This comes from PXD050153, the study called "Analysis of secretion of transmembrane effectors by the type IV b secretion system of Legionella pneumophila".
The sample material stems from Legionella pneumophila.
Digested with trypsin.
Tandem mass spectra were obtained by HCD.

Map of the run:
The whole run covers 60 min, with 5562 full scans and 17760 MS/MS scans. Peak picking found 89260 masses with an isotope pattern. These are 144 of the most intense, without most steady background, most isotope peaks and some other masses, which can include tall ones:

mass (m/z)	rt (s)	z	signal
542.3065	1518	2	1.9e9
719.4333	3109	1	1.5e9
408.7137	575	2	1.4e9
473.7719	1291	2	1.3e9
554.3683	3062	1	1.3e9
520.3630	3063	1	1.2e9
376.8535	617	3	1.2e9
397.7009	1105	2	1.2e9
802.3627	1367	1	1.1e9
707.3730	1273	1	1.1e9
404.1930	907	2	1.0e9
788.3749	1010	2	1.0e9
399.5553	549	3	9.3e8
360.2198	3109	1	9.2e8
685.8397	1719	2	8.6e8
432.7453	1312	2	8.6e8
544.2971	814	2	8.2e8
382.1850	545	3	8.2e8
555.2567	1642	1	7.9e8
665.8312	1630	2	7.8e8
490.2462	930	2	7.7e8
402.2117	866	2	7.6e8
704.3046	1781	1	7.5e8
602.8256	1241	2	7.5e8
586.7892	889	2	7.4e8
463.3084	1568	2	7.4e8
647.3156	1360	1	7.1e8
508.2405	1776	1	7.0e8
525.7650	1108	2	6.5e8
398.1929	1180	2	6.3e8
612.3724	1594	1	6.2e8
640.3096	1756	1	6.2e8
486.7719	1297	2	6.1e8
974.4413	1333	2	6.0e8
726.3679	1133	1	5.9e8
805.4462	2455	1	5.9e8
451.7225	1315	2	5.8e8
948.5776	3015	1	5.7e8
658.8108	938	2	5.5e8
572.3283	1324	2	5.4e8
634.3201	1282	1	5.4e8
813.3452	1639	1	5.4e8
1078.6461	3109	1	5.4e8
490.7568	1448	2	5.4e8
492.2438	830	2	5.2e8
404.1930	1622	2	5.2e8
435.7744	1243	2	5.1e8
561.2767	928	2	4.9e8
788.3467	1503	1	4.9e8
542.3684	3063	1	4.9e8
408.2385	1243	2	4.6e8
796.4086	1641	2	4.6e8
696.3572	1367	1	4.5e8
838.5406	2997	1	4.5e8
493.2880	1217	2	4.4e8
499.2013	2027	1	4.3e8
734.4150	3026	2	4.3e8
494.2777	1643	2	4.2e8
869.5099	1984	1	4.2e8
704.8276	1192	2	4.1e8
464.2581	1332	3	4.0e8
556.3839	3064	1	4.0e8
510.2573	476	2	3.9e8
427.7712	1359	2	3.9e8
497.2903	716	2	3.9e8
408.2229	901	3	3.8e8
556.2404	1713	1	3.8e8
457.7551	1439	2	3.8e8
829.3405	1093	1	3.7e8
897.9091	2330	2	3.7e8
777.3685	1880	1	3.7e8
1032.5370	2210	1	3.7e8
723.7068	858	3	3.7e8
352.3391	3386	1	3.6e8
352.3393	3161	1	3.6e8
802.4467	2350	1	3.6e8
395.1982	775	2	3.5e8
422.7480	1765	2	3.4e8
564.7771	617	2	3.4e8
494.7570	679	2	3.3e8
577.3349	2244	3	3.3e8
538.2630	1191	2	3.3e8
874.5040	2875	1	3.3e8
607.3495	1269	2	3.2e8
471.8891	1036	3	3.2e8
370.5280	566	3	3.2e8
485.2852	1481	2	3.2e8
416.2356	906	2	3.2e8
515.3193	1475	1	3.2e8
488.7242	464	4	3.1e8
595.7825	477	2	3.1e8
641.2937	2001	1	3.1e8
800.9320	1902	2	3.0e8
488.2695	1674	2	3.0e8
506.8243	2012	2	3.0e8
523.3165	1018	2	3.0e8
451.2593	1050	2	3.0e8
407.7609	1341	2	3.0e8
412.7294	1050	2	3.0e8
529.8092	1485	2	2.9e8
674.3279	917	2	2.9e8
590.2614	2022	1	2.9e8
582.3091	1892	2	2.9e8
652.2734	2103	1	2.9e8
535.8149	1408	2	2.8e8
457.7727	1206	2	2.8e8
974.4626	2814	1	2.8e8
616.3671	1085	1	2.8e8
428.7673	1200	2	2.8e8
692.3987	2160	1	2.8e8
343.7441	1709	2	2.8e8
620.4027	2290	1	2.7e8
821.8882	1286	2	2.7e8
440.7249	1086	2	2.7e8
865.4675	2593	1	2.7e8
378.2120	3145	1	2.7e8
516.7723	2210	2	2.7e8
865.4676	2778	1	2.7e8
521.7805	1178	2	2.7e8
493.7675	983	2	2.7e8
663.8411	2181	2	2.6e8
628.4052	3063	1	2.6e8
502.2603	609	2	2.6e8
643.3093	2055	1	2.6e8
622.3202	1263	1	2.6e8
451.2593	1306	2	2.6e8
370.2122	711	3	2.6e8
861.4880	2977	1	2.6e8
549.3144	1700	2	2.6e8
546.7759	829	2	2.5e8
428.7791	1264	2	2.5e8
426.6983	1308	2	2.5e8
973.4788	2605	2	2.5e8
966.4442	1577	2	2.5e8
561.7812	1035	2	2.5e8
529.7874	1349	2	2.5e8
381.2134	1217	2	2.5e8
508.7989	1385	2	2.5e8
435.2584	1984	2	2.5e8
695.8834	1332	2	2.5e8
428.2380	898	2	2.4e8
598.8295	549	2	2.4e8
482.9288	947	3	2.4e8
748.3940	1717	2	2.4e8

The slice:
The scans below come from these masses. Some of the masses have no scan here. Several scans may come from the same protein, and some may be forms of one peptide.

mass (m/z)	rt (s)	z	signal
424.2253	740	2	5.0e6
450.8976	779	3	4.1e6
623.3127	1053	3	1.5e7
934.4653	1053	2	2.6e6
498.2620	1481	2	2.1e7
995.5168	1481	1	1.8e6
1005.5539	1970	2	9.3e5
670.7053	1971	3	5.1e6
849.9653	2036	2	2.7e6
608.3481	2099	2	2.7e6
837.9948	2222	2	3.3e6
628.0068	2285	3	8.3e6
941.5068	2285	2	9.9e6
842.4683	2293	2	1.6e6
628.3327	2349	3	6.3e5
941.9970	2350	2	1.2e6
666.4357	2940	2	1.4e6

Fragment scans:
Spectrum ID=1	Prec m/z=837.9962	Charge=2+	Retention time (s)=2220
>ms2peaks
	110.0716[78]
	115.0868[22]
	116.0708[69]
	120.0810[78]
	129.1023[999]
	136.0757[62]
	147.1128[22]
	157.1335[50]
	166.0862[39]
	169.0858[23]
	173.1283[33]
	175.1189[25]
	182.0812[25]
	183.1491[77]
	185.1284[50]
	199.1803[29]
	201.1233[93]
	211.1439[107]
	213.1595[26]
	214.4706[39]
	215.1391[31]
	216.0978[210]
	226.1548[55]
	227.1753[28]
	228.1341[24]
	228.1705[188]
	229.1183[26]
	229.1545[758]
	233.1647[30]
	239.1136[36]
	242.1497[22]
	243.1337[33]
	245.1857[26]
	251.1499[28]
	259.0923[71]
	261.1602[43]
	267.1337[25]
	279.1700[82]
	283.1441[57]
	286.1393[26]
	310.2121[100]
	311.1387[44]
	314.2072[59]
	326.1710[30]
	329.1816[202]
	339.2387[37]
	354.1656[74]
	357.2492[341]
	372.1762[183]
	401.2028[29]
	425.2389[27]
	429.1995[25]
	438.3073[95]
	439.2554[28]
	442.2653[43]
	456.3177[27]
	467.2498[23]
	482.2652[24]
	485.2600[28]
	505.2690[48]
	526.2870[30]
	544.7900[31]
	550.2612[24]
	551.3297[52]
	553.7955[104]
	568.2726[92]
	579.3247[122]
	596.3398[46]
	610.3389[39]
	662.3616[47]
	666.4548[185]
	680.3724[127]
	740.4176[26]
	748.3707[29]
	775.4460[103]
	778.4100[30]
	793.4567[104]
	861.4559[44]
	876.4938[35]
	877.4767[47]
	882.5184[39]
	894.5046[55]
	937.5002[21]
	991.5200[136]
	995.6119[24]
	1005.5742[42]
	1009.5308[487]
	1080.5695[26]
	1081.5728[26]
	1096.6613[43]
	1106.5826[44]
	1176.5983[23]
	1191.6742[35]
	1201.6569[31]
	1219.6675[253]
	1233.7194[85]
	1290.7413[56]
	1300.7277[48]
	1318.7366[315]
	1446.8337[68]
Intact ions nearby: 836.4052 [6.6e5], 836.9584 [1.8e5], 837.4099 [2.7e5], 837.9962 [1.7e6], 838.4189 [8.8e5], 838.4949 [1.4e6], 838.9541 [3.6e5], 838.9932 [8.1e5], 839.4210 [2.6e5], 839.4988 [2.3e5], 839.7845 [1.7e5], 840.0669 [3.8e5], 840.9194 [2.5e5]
Match: no reliable match

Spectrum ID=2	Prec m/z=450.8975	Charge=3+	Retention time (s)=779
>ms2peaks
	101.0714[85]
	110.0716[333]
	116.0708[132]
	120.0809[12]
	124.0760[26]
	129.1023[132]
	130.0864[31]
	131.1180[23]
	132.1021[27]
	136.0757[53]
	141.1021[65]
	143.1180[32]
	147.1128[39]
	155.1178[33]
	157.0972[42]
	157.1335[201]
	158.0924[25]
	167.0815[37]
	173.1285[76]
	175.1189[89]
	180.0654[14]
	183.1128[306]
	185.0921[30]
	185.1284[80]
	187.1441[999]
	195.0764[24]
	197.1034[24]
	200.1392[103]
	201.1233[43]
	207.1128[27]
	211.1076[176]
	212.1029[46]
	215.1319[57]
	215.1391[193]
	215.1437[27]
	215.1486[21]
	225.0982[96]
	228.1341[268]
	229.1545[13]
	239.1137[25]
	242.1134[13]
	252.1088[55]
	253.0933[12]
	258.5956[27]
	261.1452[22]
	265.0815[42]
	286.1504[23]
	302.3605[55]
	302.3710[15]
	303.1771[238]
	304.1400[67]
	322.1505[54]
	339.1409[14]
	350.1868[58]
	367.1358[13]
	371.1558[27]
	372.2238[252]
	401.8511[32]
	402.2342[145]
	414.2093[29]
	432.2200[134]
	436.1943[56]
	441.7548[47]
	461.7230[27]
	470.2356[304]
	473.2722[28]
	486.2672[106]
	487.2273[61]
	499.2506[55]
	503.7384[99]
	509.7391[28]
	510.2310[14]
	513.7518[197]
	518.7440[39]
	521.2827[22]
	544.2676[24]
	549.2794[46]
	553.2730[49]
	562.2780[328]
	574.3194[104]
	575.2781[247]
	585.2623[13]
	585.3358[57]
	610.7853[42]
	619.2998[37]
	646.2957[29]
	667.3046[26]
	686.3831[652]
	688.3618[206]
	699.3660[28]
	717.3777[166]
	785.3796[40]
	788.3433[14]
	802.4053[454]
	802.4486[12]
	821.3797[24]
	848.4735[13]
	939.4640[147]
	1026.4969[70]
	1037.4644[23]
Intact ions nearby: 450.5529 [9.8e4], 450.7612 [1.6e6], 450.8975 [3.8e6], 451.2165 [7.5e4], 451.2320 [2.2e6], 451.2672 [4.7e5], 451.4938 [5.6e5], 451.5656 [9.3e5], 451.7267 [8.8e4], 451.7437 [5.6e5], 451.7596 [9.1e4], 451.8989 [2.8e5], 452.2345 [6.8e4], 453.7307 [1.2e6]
Match: INPSHNLE(+14.02)EQR
Certainty: 90%
From: Lpg2874 family Dot/Icm T4SS effector (C3928_15220, A0A2S6EUH9)
Matched peaks: 101.0714 is immonium Q, 110.0716 is immonium H, 158.0924 is y1-NH3, 175.1189 is y1, 200.1392 is a2, 211.1076 is b2-NH3, 228.1341 is b2, 286.1504 is y2-NH3, 303.1771 is y2, 304.1400 is internal PSH-H2O, 322.1505 is internal PSH, 339.1409 is internal SHN, 414.2093 is y3-H2O, 432.2200 is y3, 436.1943 is internal NPSH, 461.7230 is y7-NH3++, 470.2356 is y7++, 513.7518 is y8++, 521.2827 is a5, 549.2794 is b5, 553.2730 is y9-H2O++, 562.2780 is y9++, 575.2781 is y4, 610.7853 is y10-NH3++, 619.2998 is y10++, 646.2957 is b6-NH3, 688.3618 is y5, 785.3796 is y6-NH3, 802.4053 is y6, 939.4640 is y7, 1026.4969 is y8

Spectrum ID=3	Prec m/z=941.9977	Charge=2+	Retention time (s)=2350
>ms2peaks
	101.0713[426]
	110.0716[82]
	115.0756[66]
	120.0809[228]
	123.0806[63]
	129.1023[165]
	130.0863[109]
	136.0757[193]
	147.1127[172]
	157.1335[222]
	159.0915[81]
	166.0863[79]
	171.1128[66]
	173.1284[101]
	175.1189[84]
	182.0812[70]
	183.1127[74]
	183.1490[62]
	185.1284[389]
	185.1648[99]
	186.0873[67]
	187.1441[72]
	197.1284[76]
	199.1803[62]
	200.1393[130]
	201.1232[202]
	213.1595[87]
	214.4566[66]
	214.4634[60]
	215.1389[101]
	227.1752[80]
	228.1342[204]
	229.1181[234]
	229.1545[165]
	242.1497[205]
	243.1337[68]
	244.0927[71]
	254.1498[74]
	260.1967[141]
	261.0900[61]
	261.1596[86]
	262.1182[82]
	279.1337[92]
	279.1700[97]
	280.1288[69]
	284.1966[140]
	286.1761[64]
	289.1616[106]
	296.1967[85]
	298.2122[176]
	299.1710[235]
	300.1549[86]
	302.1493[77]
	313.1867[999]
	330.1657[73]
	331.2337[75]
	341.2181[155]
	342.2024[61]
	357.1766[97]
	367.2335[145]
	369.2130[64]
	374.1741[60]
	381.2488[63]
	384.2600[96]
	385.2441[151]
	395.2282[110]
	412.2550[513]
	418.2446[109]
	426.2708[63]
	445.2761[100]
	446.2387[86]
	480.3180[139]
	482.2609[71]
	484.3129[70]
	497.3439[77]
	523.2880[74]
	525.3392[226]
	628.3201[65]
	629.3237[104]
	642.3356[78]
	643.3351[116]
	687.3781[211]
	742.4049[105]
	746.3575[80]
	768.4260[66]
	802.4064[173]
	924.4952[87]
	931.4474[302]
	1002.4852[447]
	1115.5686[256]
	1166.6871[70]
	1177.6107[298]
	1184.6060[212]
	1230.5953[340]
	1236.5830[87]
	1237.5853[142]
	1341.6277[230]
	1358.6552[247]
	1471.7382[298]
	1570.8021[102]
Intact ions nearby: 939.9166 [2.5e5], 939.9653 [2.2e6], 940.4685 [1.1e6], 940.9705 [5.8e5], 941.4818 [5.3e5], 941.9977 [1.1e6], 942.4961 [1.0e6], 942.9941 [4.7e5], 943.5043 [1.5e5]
Match: ALQVLQDLAQ(+0.98)DNQNAIK
Certainty: 99%
From: Lpg2874 family Dot/Icm T4SS effector (C3928_15220, A0A2S6EUH9)
Matched peaks: 101.0713 is immonium Q, 129.1023 is y1-H2O, 130.0863 is y1-NH3, 147.1127 is y1, 157.1335 is a2, 185.1284 is b2, 185.1648 is internal VL-CO, 186.0873 is internal NA, 200.1393 is internal QV-CO, 201.1232 is internal DL-CO, 213.1595 is internal VL, 228.1342 is internal QV, 229.1181 is internal DL, 242.1497 is internal LQ, 244.0927 is internal QD, 260.1967 is y2, 299.1710 is internal NAI, 300.1549 is internal DLA, 313.1867 is b3, 331.2337 is y3, 341.2181 is internal LQV, 357.1766 is internal LQD, 384.2600 is a4, 395.2282 is b4-NH3, 412.2550 is b4, 445.2761 is y4, 497.3439 is a5, 525.3392 is b5, 687.3781 is y6, 768.4260 is b7, 802.4064 is y7, 931.4474 is y8, 1002.4852 is y9, 1115.5686 is y10, 1230.5953 is y11, 1341.6277 is y12-NH3, 1358.6552 is y12, 1471.7382 is y13, 1570.8021 is y14

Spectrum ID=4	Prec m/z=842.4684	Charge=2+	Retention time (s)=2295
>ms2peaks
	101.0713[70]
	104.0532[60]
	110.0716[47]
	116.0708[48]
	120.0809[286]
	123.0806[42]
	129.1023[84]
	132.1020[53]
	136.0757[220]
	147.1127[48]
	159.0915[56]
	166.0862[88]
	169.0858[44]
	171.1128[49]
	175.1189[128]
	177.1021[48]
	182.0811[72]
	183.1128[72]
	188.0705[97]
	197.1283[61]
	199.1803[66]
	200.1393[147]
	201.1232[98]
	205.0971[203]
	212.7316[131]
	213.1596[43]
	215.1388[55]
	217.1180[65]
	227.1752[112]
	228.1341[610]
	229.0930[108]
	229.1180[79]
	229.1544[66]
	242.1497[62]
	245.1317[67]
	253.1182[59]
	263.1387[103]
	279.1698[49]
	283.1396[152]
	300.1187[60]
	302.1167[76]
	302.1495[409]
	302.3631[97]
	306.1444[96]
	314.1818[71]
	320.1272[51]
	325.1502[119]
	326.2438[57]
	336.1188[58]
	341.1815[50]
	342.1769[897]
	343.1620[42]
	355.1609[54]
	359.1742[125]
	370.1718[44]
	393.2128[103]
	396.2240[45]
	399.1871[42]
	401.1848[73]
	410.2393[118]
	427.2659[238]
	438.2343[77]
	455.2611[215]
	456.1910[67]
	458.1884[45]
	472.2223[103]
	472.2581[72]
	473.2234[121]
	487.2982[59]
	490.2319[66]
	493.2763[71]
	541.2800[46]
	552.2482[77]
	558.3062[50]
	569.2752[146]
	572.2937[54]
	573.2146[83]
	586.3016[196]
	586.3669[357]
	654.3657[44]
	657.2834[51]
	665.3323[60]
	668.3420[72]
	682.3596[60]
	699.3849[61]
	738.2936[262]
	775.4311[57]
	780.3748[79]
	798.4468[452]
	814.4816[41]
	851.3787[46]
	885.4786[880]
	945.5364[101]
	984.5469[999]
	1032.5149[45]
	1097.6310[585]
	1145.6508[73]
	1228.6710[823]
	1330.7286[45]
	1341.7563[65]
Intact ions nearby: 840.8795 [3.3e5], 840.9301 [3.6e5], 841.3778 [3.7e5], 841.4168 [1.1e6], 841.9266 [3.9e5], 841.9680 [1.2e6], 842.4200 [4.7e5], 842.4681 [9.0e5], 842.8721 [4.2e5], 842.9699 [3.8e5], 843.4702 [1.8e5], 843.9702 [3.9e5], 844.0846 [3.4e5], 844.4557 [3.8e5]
Match: LNNIMIVSPDVGGVVR isolated at M+1
Certainty: 99%
From: Ribose-phosphate pyrophosphokinase (prsA, A0A128SSR2)
Matched peaks: 104.0532 is immonium M, 175.1189 is y1, 200.1393 is a2, 213.1596 is internal IV, 228.1341 is b2, 229.0930 is internal NN, 245.1317 is internal IM, 300.1187 is internal SPD, 314.1818 is a3, 325.1502 is b3-NH3, 342.1769 is b3, 359.1742 is internal NIM, 399.1871 is internal VSPD, 427.2659 is a4, 438.2343 is b4-NH3, 455.2611 is b4, 472.2581 is internal NIMI, 487.2982 is y5, 558.3062 is a5, 569.2752 is b5-NH3, 586.3016 is b5, 586.3669 is y6, 682.3596 is b6-NH3, 699.3849 is b6, 798.4468 is b7, 885.4786 is b8, 984.5469 is y10, 1097.6310 is y11, 1228.6710 is y12, 1341.7563 is y13

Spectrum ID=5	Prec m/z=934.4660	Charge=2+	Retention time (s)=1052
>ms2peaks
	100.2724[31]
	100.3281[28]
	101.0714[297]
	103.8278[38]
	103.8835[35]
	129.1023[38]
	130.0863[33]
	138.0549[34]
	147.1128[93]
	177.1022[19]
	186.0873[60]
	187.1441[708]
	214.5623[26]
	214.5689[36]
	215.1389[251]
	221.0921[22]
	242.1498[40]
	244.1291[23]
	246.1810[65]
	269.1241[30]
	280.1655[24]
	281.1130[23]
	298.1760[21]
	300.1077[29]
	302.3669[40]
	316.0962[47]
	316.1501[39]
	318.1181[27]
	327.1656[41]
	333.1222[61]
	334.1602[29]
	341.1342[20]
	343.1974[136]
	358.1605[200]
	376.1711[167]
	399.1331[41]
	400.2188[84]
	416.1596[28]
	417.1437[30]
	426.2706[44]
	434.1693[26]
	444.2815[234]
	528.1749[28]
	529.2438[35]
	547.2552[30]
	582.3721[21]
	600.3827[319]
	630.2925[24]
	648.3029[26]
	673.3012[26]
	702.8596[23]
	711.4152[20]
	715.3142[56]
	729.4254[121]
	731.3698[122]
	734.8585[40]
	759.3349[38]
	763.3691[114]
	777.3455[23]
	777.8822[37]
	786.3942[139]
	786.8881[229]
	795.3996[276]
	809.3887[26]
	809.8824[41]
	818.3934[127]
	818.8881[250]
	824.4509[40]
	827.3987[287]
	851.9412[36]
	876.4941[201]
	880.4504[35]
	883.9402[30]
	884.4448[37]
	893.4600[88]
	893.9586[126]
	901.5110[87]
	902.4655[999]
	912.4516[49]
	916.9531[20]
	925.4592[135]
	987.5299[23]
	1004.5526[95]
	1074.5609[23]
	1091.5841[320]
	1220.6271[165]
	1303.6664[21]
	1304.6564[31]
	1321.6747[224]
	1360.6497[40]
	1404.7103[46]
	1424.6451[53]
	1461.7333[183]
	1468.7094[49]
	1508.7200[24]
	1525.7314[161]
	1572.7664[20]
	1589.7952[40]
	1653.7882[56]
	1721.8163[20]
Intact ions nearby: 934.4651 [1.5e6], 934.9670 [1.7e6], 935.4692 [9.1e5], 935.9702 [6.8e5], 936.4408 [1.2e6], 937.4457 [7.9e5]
Match: TIQGM(+15.99)TESQFERPTVK
Certainty: 99%
From: Lpg2874 family Dot/Icm T4SS effector (C3928_15220, A0A2S6EUH9)
Matched peaks: 101.0714 is immonium Q, 129.1023 is y1-H2O, 130.0863 is y1-NH3, 147.1128 is y1, 186.0873 is internal QG, 187.1441 is a2, 215.1389 is b2, 242.1498 is internal IQ, 246.1810 is y2, 280.1655 is internal PTV-H2O, 298.1760 is internal PTV, 333.1222 is internal QGM(+15.99), 343.1974 is b3, 400.2188 is b4, 426.2706 is y4-H2O, 434.1693 is internal QGM(+15.99)T, 444.2815 is y4, 529.2438 is b5-H2O, 547.2552 is b5, 582.3721 is y5-H2O, 600.3827 is y5, 630.2925 is b6-H2O, 648.3029 is b6, 702.8596 is y12-CH4SO++, 711.4152 is y6-H2O, 729.4254 is y6, 731.3698 is y13-CH4SO++, 734.8585 is y12++, 759.3349 is b7-H2O, 763.3691 is y13++, 777.3455 is b7, 795.3996 is y14-CH4SO++, 818.3934 is y14-H2O++, 818.8881 is y14-NH3++, 827.3987 is y14++, 851.9412 is y15-CH4SO++, 876.4941 is y7, 883.9402 is y15++, 884.4448 is y15++ isotope, 902.4655 is precursor-CH4SO++, 925.4592 is precursor-H2O++, 987.5299 is y8-NH3, 1004.5526 is y8, 1074.5609 is y9-NH3, 1091.5841 is y9, 1220.6271 is y10, 1303.6664 is y11-H2O, 1304.6564 is y11-NH3, 1321.6747 is y11, 1360.6497 is b12-CH4SO, 1404.7103 is y12-CH4SO, 1424.6451 is b12, 1461.7333 is y13-CH4SO, 1468.7094 is y12, 1525.7314 is y13, 1589.7952 is y14-CH4SO, 1653.7882 is y14, 1721.8163 is b15

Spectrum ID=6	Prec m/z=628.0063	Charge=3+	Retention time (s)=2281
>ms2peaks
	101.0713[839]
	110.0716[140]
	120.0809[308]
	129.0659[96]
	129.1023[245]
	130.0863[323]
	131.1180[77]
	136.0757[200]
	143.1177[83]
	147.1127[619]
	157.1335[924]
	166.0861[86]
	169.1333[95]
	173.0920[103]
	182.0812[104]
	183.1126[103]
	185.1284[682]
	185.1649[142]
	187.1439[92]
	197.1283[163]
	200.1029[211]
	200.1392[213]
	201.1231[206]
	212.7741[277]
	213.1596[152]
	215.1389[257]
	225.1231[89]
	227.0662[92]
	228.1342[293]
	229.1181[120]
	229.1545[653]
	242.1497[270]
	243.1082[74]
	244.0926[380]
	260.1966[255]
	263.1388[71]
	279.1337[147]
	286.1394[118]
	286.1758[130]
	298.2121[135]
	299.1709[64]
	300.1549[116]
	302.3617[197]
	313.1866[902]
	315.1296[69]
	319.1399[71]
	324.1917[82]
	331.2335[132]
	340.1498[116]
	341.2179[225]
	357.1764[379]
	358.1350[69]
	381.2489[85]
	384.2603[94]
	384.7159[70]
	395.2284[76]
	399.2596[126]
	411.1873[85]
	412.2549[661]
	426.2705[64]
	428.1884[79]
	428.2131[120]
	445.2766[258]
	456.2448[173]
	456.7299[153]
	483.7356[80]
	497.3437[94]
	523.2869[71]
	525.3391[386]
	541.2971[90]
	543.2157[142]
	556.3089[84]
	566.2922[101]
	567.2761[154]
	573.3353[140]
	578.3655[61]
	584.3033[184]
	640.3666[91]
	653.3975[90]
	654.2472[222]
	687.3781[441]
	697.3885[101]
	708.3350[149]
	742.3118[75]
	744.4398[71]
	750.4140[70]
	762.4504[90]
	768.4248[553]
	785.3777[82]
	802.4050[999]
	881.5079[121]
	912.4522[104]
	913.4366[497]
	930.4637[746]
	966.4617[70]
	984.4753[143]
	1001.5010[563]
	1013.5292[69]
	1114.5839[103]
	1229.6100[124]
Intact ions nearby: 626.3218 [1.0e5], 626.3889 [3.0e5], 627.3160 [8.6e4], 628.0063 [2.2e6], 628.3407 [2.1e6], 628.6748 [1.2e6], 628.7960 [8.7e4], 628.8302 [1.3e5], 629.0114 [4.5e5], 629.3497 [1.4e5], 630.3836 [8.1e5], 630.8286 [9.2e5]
Relative to scan 3, this peptide measures about 0.98 Da lighter. Shared peaks include scan 3's b5, b7, y1, y2, y3, y4, y6 and y7. Moved by the same mass: that scan's y8 to 930.4637, y9 to 1001.5010, y10 to 1114.5839, y11 to 1229.6100.
Match: ALQVLQDLAQDNQNAIK
Certainty: 99%
From: Lpg2874 family Dot/Icm T4SS effector (C3928_15220, A0A2S6EUH9)
Matched peaks: 101.0713 is immonium Q, 129.1023 is y1-H2O, 130.0863 is y1-NH3, 147.1127 is y1, 157.1335 is a2, 185.1284 is b2, 185.1649 is internal VL-CO, 200.1029 is internal AQ, 200.1392 is internal QV-CO, 201.1231 is internal DL-CO, 213.1596 is internal VL, 228.1342 is internal QV, 229.1181 is internal DL, 242.1497 is internal LQ, 243.1082 is internal NQ, 244.0926 is internal QD, 260.1966 is y2, 299.1709 is internal NAI, 300.1549 is internal DLA, 313.1866 is b3, 315.1296 is internal AQD, 331.2335 is y3, 341.2179 is internal LQV, 357.1764 is internal LQD, 358.1350 is internal QDN, 384.2603 is a4, 395.2284 is b4-NH3, 412.2549 is b4, 428.1884 is internal NQNA, 428.2131 is internal QDLA, 445.2766 is y4, 456.2448 is internal VLQD, 456.7299 is y8-H2O++, 497.3437 is a5, 525.3391 is b5, 556.3089 is y5-NH3, 573.3353 is y5, 653.3975 is b6, 687.3781 is y6, 750.4140 is b7-H2O, 768.4248 is b7, 785.3777 is y7-NH3, 802.4050 is y7, 881.5079 is b8, 912.4522 is y8-H2O, 913.4366 is y8-NH3, 930.4637 is y8, 984.4753 is y9-NH3, 1001.5010 is y9, 1114.5839 is y10, 1229.6100 is y11

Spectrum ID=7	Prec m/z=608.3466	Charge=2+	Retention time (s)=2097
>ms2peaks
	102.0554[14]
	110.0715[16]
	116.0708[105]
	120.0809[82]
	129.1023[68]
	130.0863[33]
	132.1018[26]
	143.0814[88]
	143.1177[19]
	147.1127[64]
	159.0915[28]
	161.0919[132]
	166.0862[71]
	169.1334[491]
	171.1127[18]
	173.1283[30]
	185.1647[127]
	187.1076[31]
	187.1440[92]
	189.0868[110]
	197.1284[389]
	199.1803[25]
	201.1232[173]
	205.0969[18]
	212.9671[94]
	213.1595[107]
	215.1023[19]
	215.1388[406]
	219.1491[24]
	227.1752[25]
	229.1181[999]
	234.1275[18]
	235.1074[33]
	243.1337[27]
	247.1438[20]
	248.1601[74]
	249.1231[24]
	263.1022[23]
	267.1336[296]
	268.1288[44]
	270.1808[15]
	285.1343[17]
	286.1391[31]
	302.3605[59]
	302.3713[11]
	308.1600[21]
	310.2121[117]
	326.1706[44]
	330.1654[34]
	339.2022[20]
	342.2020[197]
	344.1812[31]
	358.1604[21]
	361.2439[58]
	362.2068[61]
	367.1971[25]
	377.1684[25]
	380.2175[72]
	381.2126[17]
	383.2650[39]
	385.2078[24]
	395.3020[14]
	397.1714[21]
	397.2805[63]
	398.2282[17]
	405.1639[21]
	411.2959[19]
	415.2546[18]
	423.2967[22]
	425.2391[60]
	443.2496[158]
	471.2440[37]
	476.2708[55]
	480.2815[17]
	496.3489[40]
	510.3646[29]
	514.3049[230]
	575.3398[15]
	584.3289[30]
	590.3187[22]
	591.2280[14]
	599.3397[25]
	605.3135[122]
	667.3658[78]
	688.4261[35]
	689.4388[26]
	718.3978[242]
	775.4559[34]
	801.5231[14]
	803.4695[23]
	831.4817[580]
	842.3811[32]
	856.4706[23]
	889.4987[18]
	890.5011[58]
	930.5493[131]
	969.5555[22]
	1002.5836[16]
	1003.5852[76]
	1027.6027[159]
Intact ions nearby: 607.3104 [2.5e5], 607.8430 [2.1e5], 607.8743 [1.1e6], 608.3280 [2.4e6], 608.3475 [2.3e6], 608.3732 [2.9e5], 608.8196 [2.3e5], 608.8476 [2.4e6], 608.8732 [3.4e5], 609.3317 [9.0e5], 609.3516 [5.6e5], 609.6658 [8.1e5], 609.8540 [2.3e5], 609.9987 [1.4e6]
Match: STPVLLEDITK
Certainty: 99%
From: Ribose-phosphate pyrophosphokinase (prsA, A0A128SSR2)
Matched peaks: 102.0554 is immonium E, 129.1023 is y1-H2O, 130.0863 is y1-NH3, 147.1127 is y1, 161.0919 is a2, 189.0868 is b2, 248.1601 is y2, 268.1288 is b3-H2O, 286.1391 is b3, 310.2121 is internal PVL, 330.1654 is internal DIT, 358.1604 is internal LED, 361.2439 is y3, 367.1971 is b4-H2O, 385.2078 is b4, 423.2967 is internal PVLL, 471.2440 is internal LLED, 476.2708 is y4, 480.2815 is b5-H2O, 514.3049 is y9++, 599.3397 is precursor-H2O++, 605.3135 is y5, 667.3658 is internal PVLLED, 718.3978 is y6, 831.4817 is y7, 930.5493 is y8, 1027.6027 is y9

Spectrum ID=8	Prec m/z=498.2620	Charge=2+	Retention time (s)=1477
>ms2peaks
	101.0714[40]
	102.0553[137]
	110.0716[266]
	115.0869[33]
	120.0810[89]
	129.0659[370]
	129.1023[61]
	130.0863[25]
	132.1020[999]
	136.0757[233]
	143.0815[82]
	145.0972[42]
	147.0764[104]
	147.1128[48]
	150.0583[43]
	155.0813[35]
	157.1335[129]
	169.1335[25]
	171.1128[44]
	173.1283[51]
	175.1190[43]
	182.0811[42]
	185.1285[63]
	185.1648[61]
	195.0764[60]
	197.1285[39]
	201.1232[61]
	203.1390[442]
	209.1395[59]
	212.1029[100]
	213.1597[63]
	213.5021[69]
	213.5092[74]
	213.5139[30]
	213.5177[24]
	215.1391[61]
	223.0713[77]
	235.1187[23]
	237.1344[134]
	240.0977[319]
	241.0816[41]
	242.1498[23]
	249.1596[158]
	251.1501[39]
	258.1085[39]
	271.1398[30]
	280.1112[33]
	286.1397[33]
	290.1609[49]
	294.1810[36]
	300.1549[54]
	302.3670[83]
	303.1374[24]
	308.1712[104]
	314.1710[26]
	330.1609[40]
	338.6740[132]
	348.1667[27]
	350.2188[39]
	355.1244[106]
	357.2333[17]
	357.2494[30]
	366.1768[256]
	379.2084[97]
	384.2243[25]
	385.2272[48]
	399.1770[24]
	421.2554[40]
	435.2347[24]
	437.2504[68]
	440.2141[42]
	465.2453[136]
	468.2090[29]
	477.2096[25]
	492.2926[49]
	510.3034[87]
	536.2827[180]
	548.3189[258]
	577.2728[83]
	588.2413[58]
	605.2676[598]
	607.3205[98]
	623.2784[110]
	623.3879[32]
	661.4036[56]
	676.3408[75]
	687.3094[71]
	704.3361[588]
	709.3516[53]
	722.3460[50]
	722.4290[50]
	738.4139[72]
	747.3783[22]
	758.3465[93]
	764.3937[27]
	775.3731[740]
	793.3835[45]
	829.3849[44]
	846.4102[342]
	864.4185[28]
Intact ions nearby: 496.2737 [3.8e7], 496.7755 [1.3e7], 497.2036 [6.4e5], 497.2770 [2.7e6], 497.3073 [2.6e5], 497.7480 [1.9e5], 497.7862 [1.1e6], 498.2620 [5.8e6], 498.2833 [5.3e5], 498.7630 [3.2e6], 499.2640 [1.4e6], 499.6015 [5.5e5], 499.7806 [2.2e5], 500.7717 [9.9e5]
Match: EQDIHVAAL
Certainty: 99%
From: Uncharacterized protein (JBJ86_08895, A0A128P7Y6)
Matched peaks: 101.0714 is immonium Q, 102.0553 is a1, 110.0716 is immonium H, 115.0869 is internal AA-CO, 132.1020 is y1, 143.0815 is internal AA, 171.1128 is internal VA, 185.1285 is y2-H2O, 203.1390 is y2, 209.1395 is internal HV-CO, 237.1344 is internal HV, 240.0977 is b2-H2O, 241.0816 is b2-NH3, 242.1498 is internal VAA, 251.1501 is internal IH, 258.1085 is b2, 303.1374 is b5-H2O++, 308.1712 is internal HVA, 350.2188 is internal IHV, 355.1244 is b3-H2O, 366.1768 is internal DIH, 379.2084 is internal HVAA, 421.2554 is internal IHVA, 465.2453 is internal DIHV, 468.2090 is b4-H2O, 510.3034 is y5, 605.2676 is b5-H2O, 623.2784 is b5, 623.3879 is y6, 704.3361 is b6-H2O, 722.3460 is b6, 738.4139 is y7, 775.3731 is b7-H2O, 793.3835 is b7, 846.4102 is b8-H2O, 864.4185 is b8

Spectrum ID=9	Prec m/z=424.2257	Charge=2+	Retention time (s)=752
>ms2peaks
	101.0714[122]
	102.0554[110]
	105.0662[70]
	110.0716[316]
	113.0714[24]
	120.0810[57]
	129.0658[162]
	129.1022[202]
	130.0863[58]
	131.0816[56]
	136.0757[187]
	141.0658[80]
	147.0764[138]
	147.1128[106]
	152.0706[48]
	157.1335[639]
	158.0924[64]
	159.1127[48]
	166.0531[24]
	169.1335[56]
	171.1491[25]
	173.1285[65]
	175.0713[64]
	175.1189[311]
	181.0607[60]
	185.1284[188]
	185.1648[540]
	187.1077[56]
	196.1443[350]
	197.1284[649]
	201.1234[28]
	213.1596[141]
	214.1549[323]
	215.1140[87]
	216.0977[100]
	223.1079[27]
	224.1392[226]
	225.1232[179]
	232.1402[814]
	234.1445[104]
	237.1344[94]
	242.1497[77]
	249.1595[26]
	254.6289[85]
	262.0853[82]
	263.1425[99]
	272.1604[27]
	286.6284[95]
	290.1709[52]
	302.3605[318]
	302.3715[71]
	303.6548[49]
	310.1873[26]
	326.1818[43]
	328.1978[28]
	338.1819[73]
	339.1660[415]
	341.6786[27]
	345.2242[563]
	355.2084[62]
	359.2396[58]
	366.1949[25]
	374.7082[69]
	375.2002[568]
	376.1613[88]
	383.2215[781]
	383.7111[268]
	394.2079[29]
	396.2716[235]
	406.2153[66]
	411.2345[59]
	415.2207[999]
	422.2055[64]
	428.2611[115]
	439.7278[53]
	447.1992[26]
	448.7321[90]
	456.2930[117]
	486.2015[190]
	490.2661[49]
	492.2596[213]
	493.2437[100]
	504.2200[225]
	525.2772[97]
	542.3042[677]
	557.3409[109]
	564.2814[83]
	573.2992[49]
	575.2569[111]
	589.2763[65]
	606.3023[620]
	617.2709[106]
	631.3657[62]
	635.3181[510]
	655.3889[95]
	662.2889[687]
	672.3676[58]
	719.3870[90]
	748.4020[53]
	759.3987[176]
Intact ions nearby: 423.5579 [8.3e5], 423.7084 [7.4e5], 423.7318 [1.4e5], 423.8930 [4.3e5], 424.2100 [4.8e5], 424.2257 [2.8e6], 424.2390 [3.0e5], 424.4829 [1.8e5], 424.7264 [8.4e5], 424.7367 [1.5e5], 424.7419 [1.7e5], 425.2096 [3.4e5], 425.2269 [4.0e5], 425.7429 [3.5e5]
Match: QLNM(+15.99)LGR
Certainty: 99%
From: Uncharacterized protein (JBJ86_08895, A0A128P7Y6)
Matched peaks: 101.0714 is a1, 158.0924 is y1-NH3, 175.1189 is y1, 214.1549 is a2, 215.1140 is y2-NH3, 224.1392 is b2-H2O, 225.1232 is b2-NH3, 232.1402 is y2, 242.1497 is b2, 303.6548 is y5++, 328.1978 is a3, 338.1819 is b3-H2O, 339.1660 is b3-NH3, 345.2242 is y3, 415.2207 is precursor-H2O++, 428.2611 is y4-CH4SO, 486.2015 is b4-NH3, 492.2596 is y4, 542.3042 is y5-CH4SO, 589.2763 is y5-NH3, 606.3023 is y5, 655.3889 is y6-CH4SO, 719.3870 is y6

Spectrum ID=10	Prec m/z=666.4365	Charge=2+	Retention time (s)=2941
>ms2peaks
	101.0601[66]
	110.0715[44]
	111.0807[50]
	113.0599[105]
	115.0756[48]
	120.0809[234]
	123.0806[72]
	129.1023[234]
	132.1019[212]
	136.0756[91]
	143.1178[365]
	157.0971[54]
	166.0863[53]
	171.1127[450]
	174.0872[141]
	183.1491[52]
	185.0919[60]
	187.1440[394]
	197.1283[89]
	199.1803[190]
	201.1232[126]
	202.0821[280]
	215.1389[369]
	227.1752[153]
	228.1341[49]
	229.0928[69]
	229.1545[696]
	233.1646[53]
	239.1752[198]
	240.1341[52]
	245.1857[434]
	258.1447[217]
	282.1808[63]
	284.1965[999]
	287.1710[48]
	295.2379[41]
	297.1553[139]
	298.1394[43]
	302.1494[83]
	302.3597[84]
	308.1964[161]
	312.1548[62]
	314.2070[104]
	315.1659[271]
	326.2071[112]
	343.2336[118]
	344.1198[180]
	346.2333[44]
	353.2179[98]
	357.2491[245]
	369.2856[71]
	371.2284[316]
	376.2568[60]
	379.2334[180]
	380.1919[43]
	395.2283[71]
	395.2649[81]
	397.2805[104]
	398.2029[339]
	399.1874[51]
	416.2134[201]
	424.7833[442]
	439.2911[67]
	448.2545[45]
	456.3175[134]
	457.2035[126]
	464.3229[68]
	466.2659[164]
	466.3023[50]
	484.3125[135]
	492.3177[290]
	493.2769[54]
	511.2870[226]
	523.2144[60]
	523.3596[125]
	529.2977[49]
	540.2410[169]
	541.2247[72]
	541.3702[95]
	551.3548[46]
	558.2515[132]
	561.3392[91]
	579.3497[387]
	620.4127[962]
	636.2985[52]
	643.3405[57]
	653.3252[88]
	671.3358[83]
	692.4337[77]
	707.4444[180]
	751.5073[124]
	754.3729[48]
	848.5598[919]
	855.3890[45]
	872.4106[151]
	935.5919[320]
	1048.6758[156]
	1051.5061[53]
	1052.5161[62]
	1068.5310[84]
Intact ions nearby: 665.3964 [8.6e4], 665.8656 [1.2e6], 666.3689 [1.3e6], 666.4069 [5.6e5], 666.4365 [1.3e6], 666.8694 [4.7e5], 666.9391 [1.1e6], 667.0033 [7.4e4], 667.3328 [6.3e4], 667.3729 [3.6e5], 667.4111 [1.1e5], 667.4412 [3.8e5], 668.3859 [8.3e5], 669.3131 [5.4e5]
Match: GILLSPPIALKPL
Certainty: 99%
From: Uncharacterized protein (JBJ86_08895, A0A128P7Y6)
Matched peaks: 132.1019 is y1, 143.1178 is a2, 171.1127 is b2, 229.1545 is y2, 282.1808 is internal PIA, 284.1965 is b3, 308.1964 is internal PPI, 314.2070 is internal LLS, 357.2491 is y3, 369.2856 is a4, 376.2568 is y7++, 379.2334 is internal PPIA, 395.2283 is internal LSPP, 395.2649 is internal PIAL, 397.2805 is b4, 424.7833 is y8++, 456.3175 is a5, 466.3023 is b5-H2O, 484.3125 is b5, 492.3177 is internal PPIAL, 523.3596 is internal PIALK, 541.3702 is y5, 620.4127 is internal PPIALK, 751.5073 is y7, 848.5598 is y8, 935.5919 is y9, 1048.6758 is y10

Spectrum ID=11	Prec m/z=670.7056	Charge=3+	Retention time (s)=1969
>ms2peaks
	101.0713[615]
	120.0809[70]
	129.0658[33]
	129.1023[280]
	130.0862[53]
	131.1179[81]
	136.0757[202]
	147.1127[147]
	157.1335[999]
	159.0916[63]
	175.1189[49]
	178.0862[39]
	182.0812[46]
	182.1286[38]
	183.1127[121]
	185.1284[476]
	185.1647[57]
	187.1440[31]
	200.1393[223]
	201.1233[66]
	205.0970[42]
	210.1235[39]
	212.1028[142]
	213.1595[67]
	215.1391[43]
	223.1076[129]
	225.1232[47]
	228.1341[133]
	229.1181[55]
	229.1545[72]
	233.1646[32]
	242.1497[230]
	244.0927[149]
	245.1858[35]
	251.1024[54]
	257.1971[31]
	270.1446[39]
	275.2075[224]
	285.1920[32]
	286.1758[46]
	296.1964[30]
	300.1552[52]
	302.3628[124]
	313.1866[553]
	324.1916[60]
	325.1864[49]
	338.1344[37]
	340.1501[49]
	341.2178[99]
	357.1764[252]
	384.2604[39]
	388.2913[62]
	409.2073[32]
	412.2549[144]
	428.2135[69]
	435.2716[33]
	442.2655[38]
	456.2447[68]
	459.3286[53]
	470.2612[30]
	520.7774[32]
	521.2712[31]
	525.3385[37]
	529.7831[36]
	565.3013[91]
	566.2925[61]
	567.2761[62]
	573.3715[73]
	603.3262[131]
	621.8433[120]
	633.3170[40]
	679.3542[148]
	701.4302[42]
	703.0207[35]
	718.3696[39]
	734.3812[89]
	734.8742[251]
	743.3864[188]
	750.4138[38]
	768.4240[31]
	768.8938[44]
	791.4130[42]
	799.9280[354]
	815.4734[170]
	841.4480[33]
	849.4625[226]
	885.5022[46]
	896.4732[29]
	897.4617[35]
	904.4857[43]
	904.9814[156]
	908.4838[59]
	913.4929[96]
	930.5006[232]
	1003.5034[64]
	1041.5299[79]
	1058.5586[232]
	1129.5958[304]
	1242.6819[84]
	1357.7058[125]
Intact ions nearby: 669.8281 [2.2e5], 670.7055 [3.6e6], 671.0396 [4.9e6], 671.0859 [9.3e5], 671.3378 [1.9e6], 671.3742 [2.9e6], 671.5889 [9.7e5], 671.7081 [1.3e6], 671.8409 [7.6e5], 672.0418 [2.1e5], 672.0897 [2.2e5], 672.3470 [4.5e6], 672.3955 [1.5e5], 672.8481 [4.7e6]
Compared with scan 6, this peptide measures about 128.10 Da heavier. The peaks in common include scan 6's b2, b3, b4, b5, b7 and y1. Moved by the same mass: that scan's y2 to 388.2913 (y3 here), y3 to 459.3286 (y4 here), y4 to 573.3715 (y5 here), y5 to 701.4302 (y6 here), y6 to 815.4734 (y7 here).
Match: ALQVLQDLAQDNQNAIKK
Certainty: 99%
From: Lpg2874 family Dot/Icm T4SS effector (C3928_15220, A0A2S6EUH9)
Matched peaks: 101.0713 is immonium Q, 129.1023 is y1-H2O, 130.0862 is y1-NH3, 147.1127 is y1, 157.1335 is a2, 185.1284 is b2, 185.1647 is internal VL-CO, 200.1393 is internal QV-CO, 201.1233 is internal DL-CO, 213.1595 is internal VL, 228.1341 is internal QV, 229.1181 is internal DL, 242.1497 is internal LQ, 244.0927 is internal QD, 257.1971 is y2-H2O, 275.2075 is y2, 285.1920 is a3, 300.1552 is internal DLA, 313.1866 is b3, 341.2178 is internal LQV, 357.1764 is internal LQD, 384.2604 is a4, 388.2913 is y3, 412.2549 is b4, 428.2135 is internal QDLA, 456.2447 is internal VLQD, 459.3286 is y4, 470.2612 is internal LQDL, 520.7774 is y9-H2O++, 521.2712 is y9-NH3++, 525.3385 is b5, 529.7831 is y9++, 565.3013 is y10++, 573.3715 is y5, 621.8433 is y11++, 679.3542 is y12++, 701.4302 is y6, 734.3812 is y13-H2O++, 734.8742 is y13-NH3++, 743.3864 is y13++, 750.4138 is b7-H2O, 768.4240 is b7, 791.4130 is y14-NH3++, 799.9280 is y14++, 815.4734 is y7, 849.4625 is y15++, 904.4857 is y16-H2O++, 904.9814 is y16-NH3++, 913.4929 is y16++, 930.5006 is y8, 1041.5299 is y9-NH3, 1058.5586 is y9, 1129.5958 is y10, 1242.6819 is y11, 1357.7058 is y12

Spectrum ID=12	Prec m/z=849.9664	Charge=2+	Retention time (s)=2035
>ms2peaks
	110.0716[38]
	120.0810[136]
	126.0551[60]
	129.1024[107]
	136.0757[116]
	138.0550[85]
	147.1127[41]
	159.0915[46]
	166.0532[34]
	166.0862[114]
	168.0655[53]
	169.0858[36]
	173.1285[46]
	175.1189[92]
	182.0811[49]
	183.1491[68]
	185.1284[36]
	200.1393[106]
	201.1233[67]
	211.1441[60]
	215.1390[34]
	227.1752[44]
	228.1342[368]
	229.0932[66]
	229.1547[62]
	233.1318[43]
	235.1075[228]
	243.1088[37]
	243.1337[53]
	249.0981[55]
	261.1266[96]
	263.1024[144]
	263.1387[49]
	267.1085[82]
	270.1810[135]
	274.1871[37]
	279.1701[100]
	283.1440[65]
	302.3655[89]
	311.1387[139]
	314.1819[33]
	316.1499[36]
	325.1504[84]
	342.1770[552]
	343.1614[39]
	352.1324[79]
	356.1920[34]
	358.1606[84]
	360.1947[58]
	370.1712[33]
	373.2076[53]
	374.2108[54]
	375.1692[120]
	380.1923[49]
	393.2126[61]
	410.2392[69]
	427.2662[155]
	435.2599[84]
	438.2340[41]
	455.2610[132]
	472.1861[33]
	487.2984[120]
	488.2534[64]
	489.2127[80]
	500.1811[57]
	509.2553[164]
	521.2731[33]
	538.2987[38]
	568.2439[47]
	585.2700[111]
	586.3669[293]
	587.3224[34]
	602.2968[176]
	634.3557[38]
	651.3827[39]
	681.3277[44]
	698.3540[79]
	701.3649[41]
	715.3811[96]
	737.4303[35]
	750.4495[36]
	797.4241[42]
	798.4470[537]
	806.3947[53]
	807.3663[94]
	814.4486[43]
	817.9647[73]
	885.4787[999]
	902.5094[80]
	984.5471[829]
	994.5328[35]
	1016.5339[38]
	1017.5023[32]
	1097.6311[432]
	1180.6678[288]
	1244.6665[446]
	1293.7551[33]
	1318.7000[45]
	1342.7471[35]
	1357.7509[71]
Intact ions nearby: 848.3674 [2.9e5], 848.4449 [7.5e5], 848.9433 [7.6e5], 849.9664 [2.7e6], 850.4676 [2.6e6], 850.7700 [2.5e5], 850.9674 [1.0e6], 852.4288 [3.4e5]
Match: LNNIM(+15.99)IVSPDVGGVVR
Certainty: 99%
From: Ribose-phosphate pyrophosphokinase (prsA, A0A128SSR2)
Matched peaks: 175.1189 is y1, 200.1393 is a2, 228.1342 is b2, 229.0932 is internal NN, 233.1318 is internal IM(+15.99)-CO, 261.1266 is internal IM(+15.99), 274.1871 is y2, 314.1819 is a3, 325.1504 is b3-NH3, 342.1770 is b3, 360.1947 is internal M(+15.99)IV, 374.2108 is internal IM(+15.99)I, 375.1692 is internal NIM(+15.99), 427.2662 is a4, 438.2340 is b4-NH3, 455.2610 is b4, 487.2984 is y5, 488.2534 is internal NIM(+15.99)I, 489.2127 is internal NNIM(+15.99), 538.2987 is b5-CH4SO, 585.2700 is b5-NH3, 586.3669 is y6, 602.2968 is b5, 651.3827 is b6-CH4SO, 698.3540 is b6-NH3, 715.3811 is b6, 750.4495 is b7-CH4SO, 797.4241 is b7-NH3, 798.4470 is y8, 814.4486 is b7, 817.9647 is precursor-CH4SO++, 885.4787 is y9, 984.5471 is y10, 1097.6311 is y11, 1180.6678 is y12-CH4SO, 1244.6665 is y12, 1293.7551 is y13-CH4SO, 1357.7509 is y13

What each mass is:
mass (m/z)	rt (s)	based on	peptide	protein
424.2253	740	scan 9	QLNM(+15.99)LGR	Uncharacterized protein (A0A128P7Y6)
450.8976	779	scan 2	INPSHNLE(+14.02)EQR	Lpg2874 family Dot/Icm T4SS effector (A0A2S6EUH9)
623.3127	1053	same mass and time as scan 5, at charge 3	TIQGM(+15.99)TESQFERPTVK	Lpg2874 family Dot/Icm T4SS effector (A0A2S6EUH9)
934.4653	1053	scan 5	TIQGM(+15.99)TESQFERPTVK	Lpg2874 family Dot/Icm T4SS effector (A0A2S6EUH9)
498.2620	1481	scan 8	EQDIHVAAL	Uncharacterized protein (A0A128P7Y6)
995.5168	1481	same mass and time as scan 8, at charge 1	EQDIHVAAL	Uncharacterized protein (A0A128P7Y6)
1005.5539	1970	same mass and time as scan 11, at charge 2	ALQVLQDLAQDNQNAIKK	Lpg2874 family Dot/Icm T4SS effector (A0A2S6EUH9)
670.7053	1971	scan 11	ALQVLQDLAQDNQNAIKK	Lpg2874 family Dot/Icm T4SS effector (A0A2S6EUH9)
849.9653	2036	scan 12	LNNIM(+15.99)IVSPDVGGVVR	prsA
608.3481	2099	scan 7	STPVLLEDITK	prsA
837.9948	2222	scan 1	not assigned	-
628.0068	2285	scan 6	ALQVLQDLAQDNQNAIK	Lpg2874 family Dot/Icm T4SS effector (A0A2S6EUH9)
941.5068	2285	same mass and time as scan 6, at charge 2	ALQVLQDLAQDNQNAIK	Lpg2874 family Dot/Icm T4SS effector (A0A2S6EUH9)
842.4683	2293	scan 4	LNNIMIVSPDVGGVVR isolated at M+1	prsA
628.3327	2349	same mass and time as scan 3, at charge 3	ALQVLQDLAQ(+0.98)DNQNAIK	Lpg2874 family Dot/Icm T4SS effector (A0A2S6EUH9)
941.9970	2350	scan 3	ALQVLQDLAQ(+0.98)DNQNAIK	Lpg2874 family Dot/Icm T4SS effector (A0A2S6EUH9)
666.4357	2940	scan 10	GILLSPPIALKPL	Uncharacterized protein (A0A128P7Y6)

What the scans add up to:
- Scans 2, 3, 5, 6 and 11: 4 peptides of Lpg2874 family Dot/Icm T4SS effector (C3928_15220, A0A2S6EUH9). These scans cover residues 174-184, 187-204 and 244-259 of its 294 residues.
- Scans 4, 7 and 12: 2 peptides of Ribose-phosphate pyrophosphokinase (prsA, A0A128SSR2). These scans cover residues 148-158 and 161-176 of its 315 residues.
- Scans 8, 9 and 10: 3 peptides of Uncharacterized protein (JBJ86_08895, A0A128P7Y6). These scans cover residues 42-54, 77-83 and 118-126 of its 181 residues.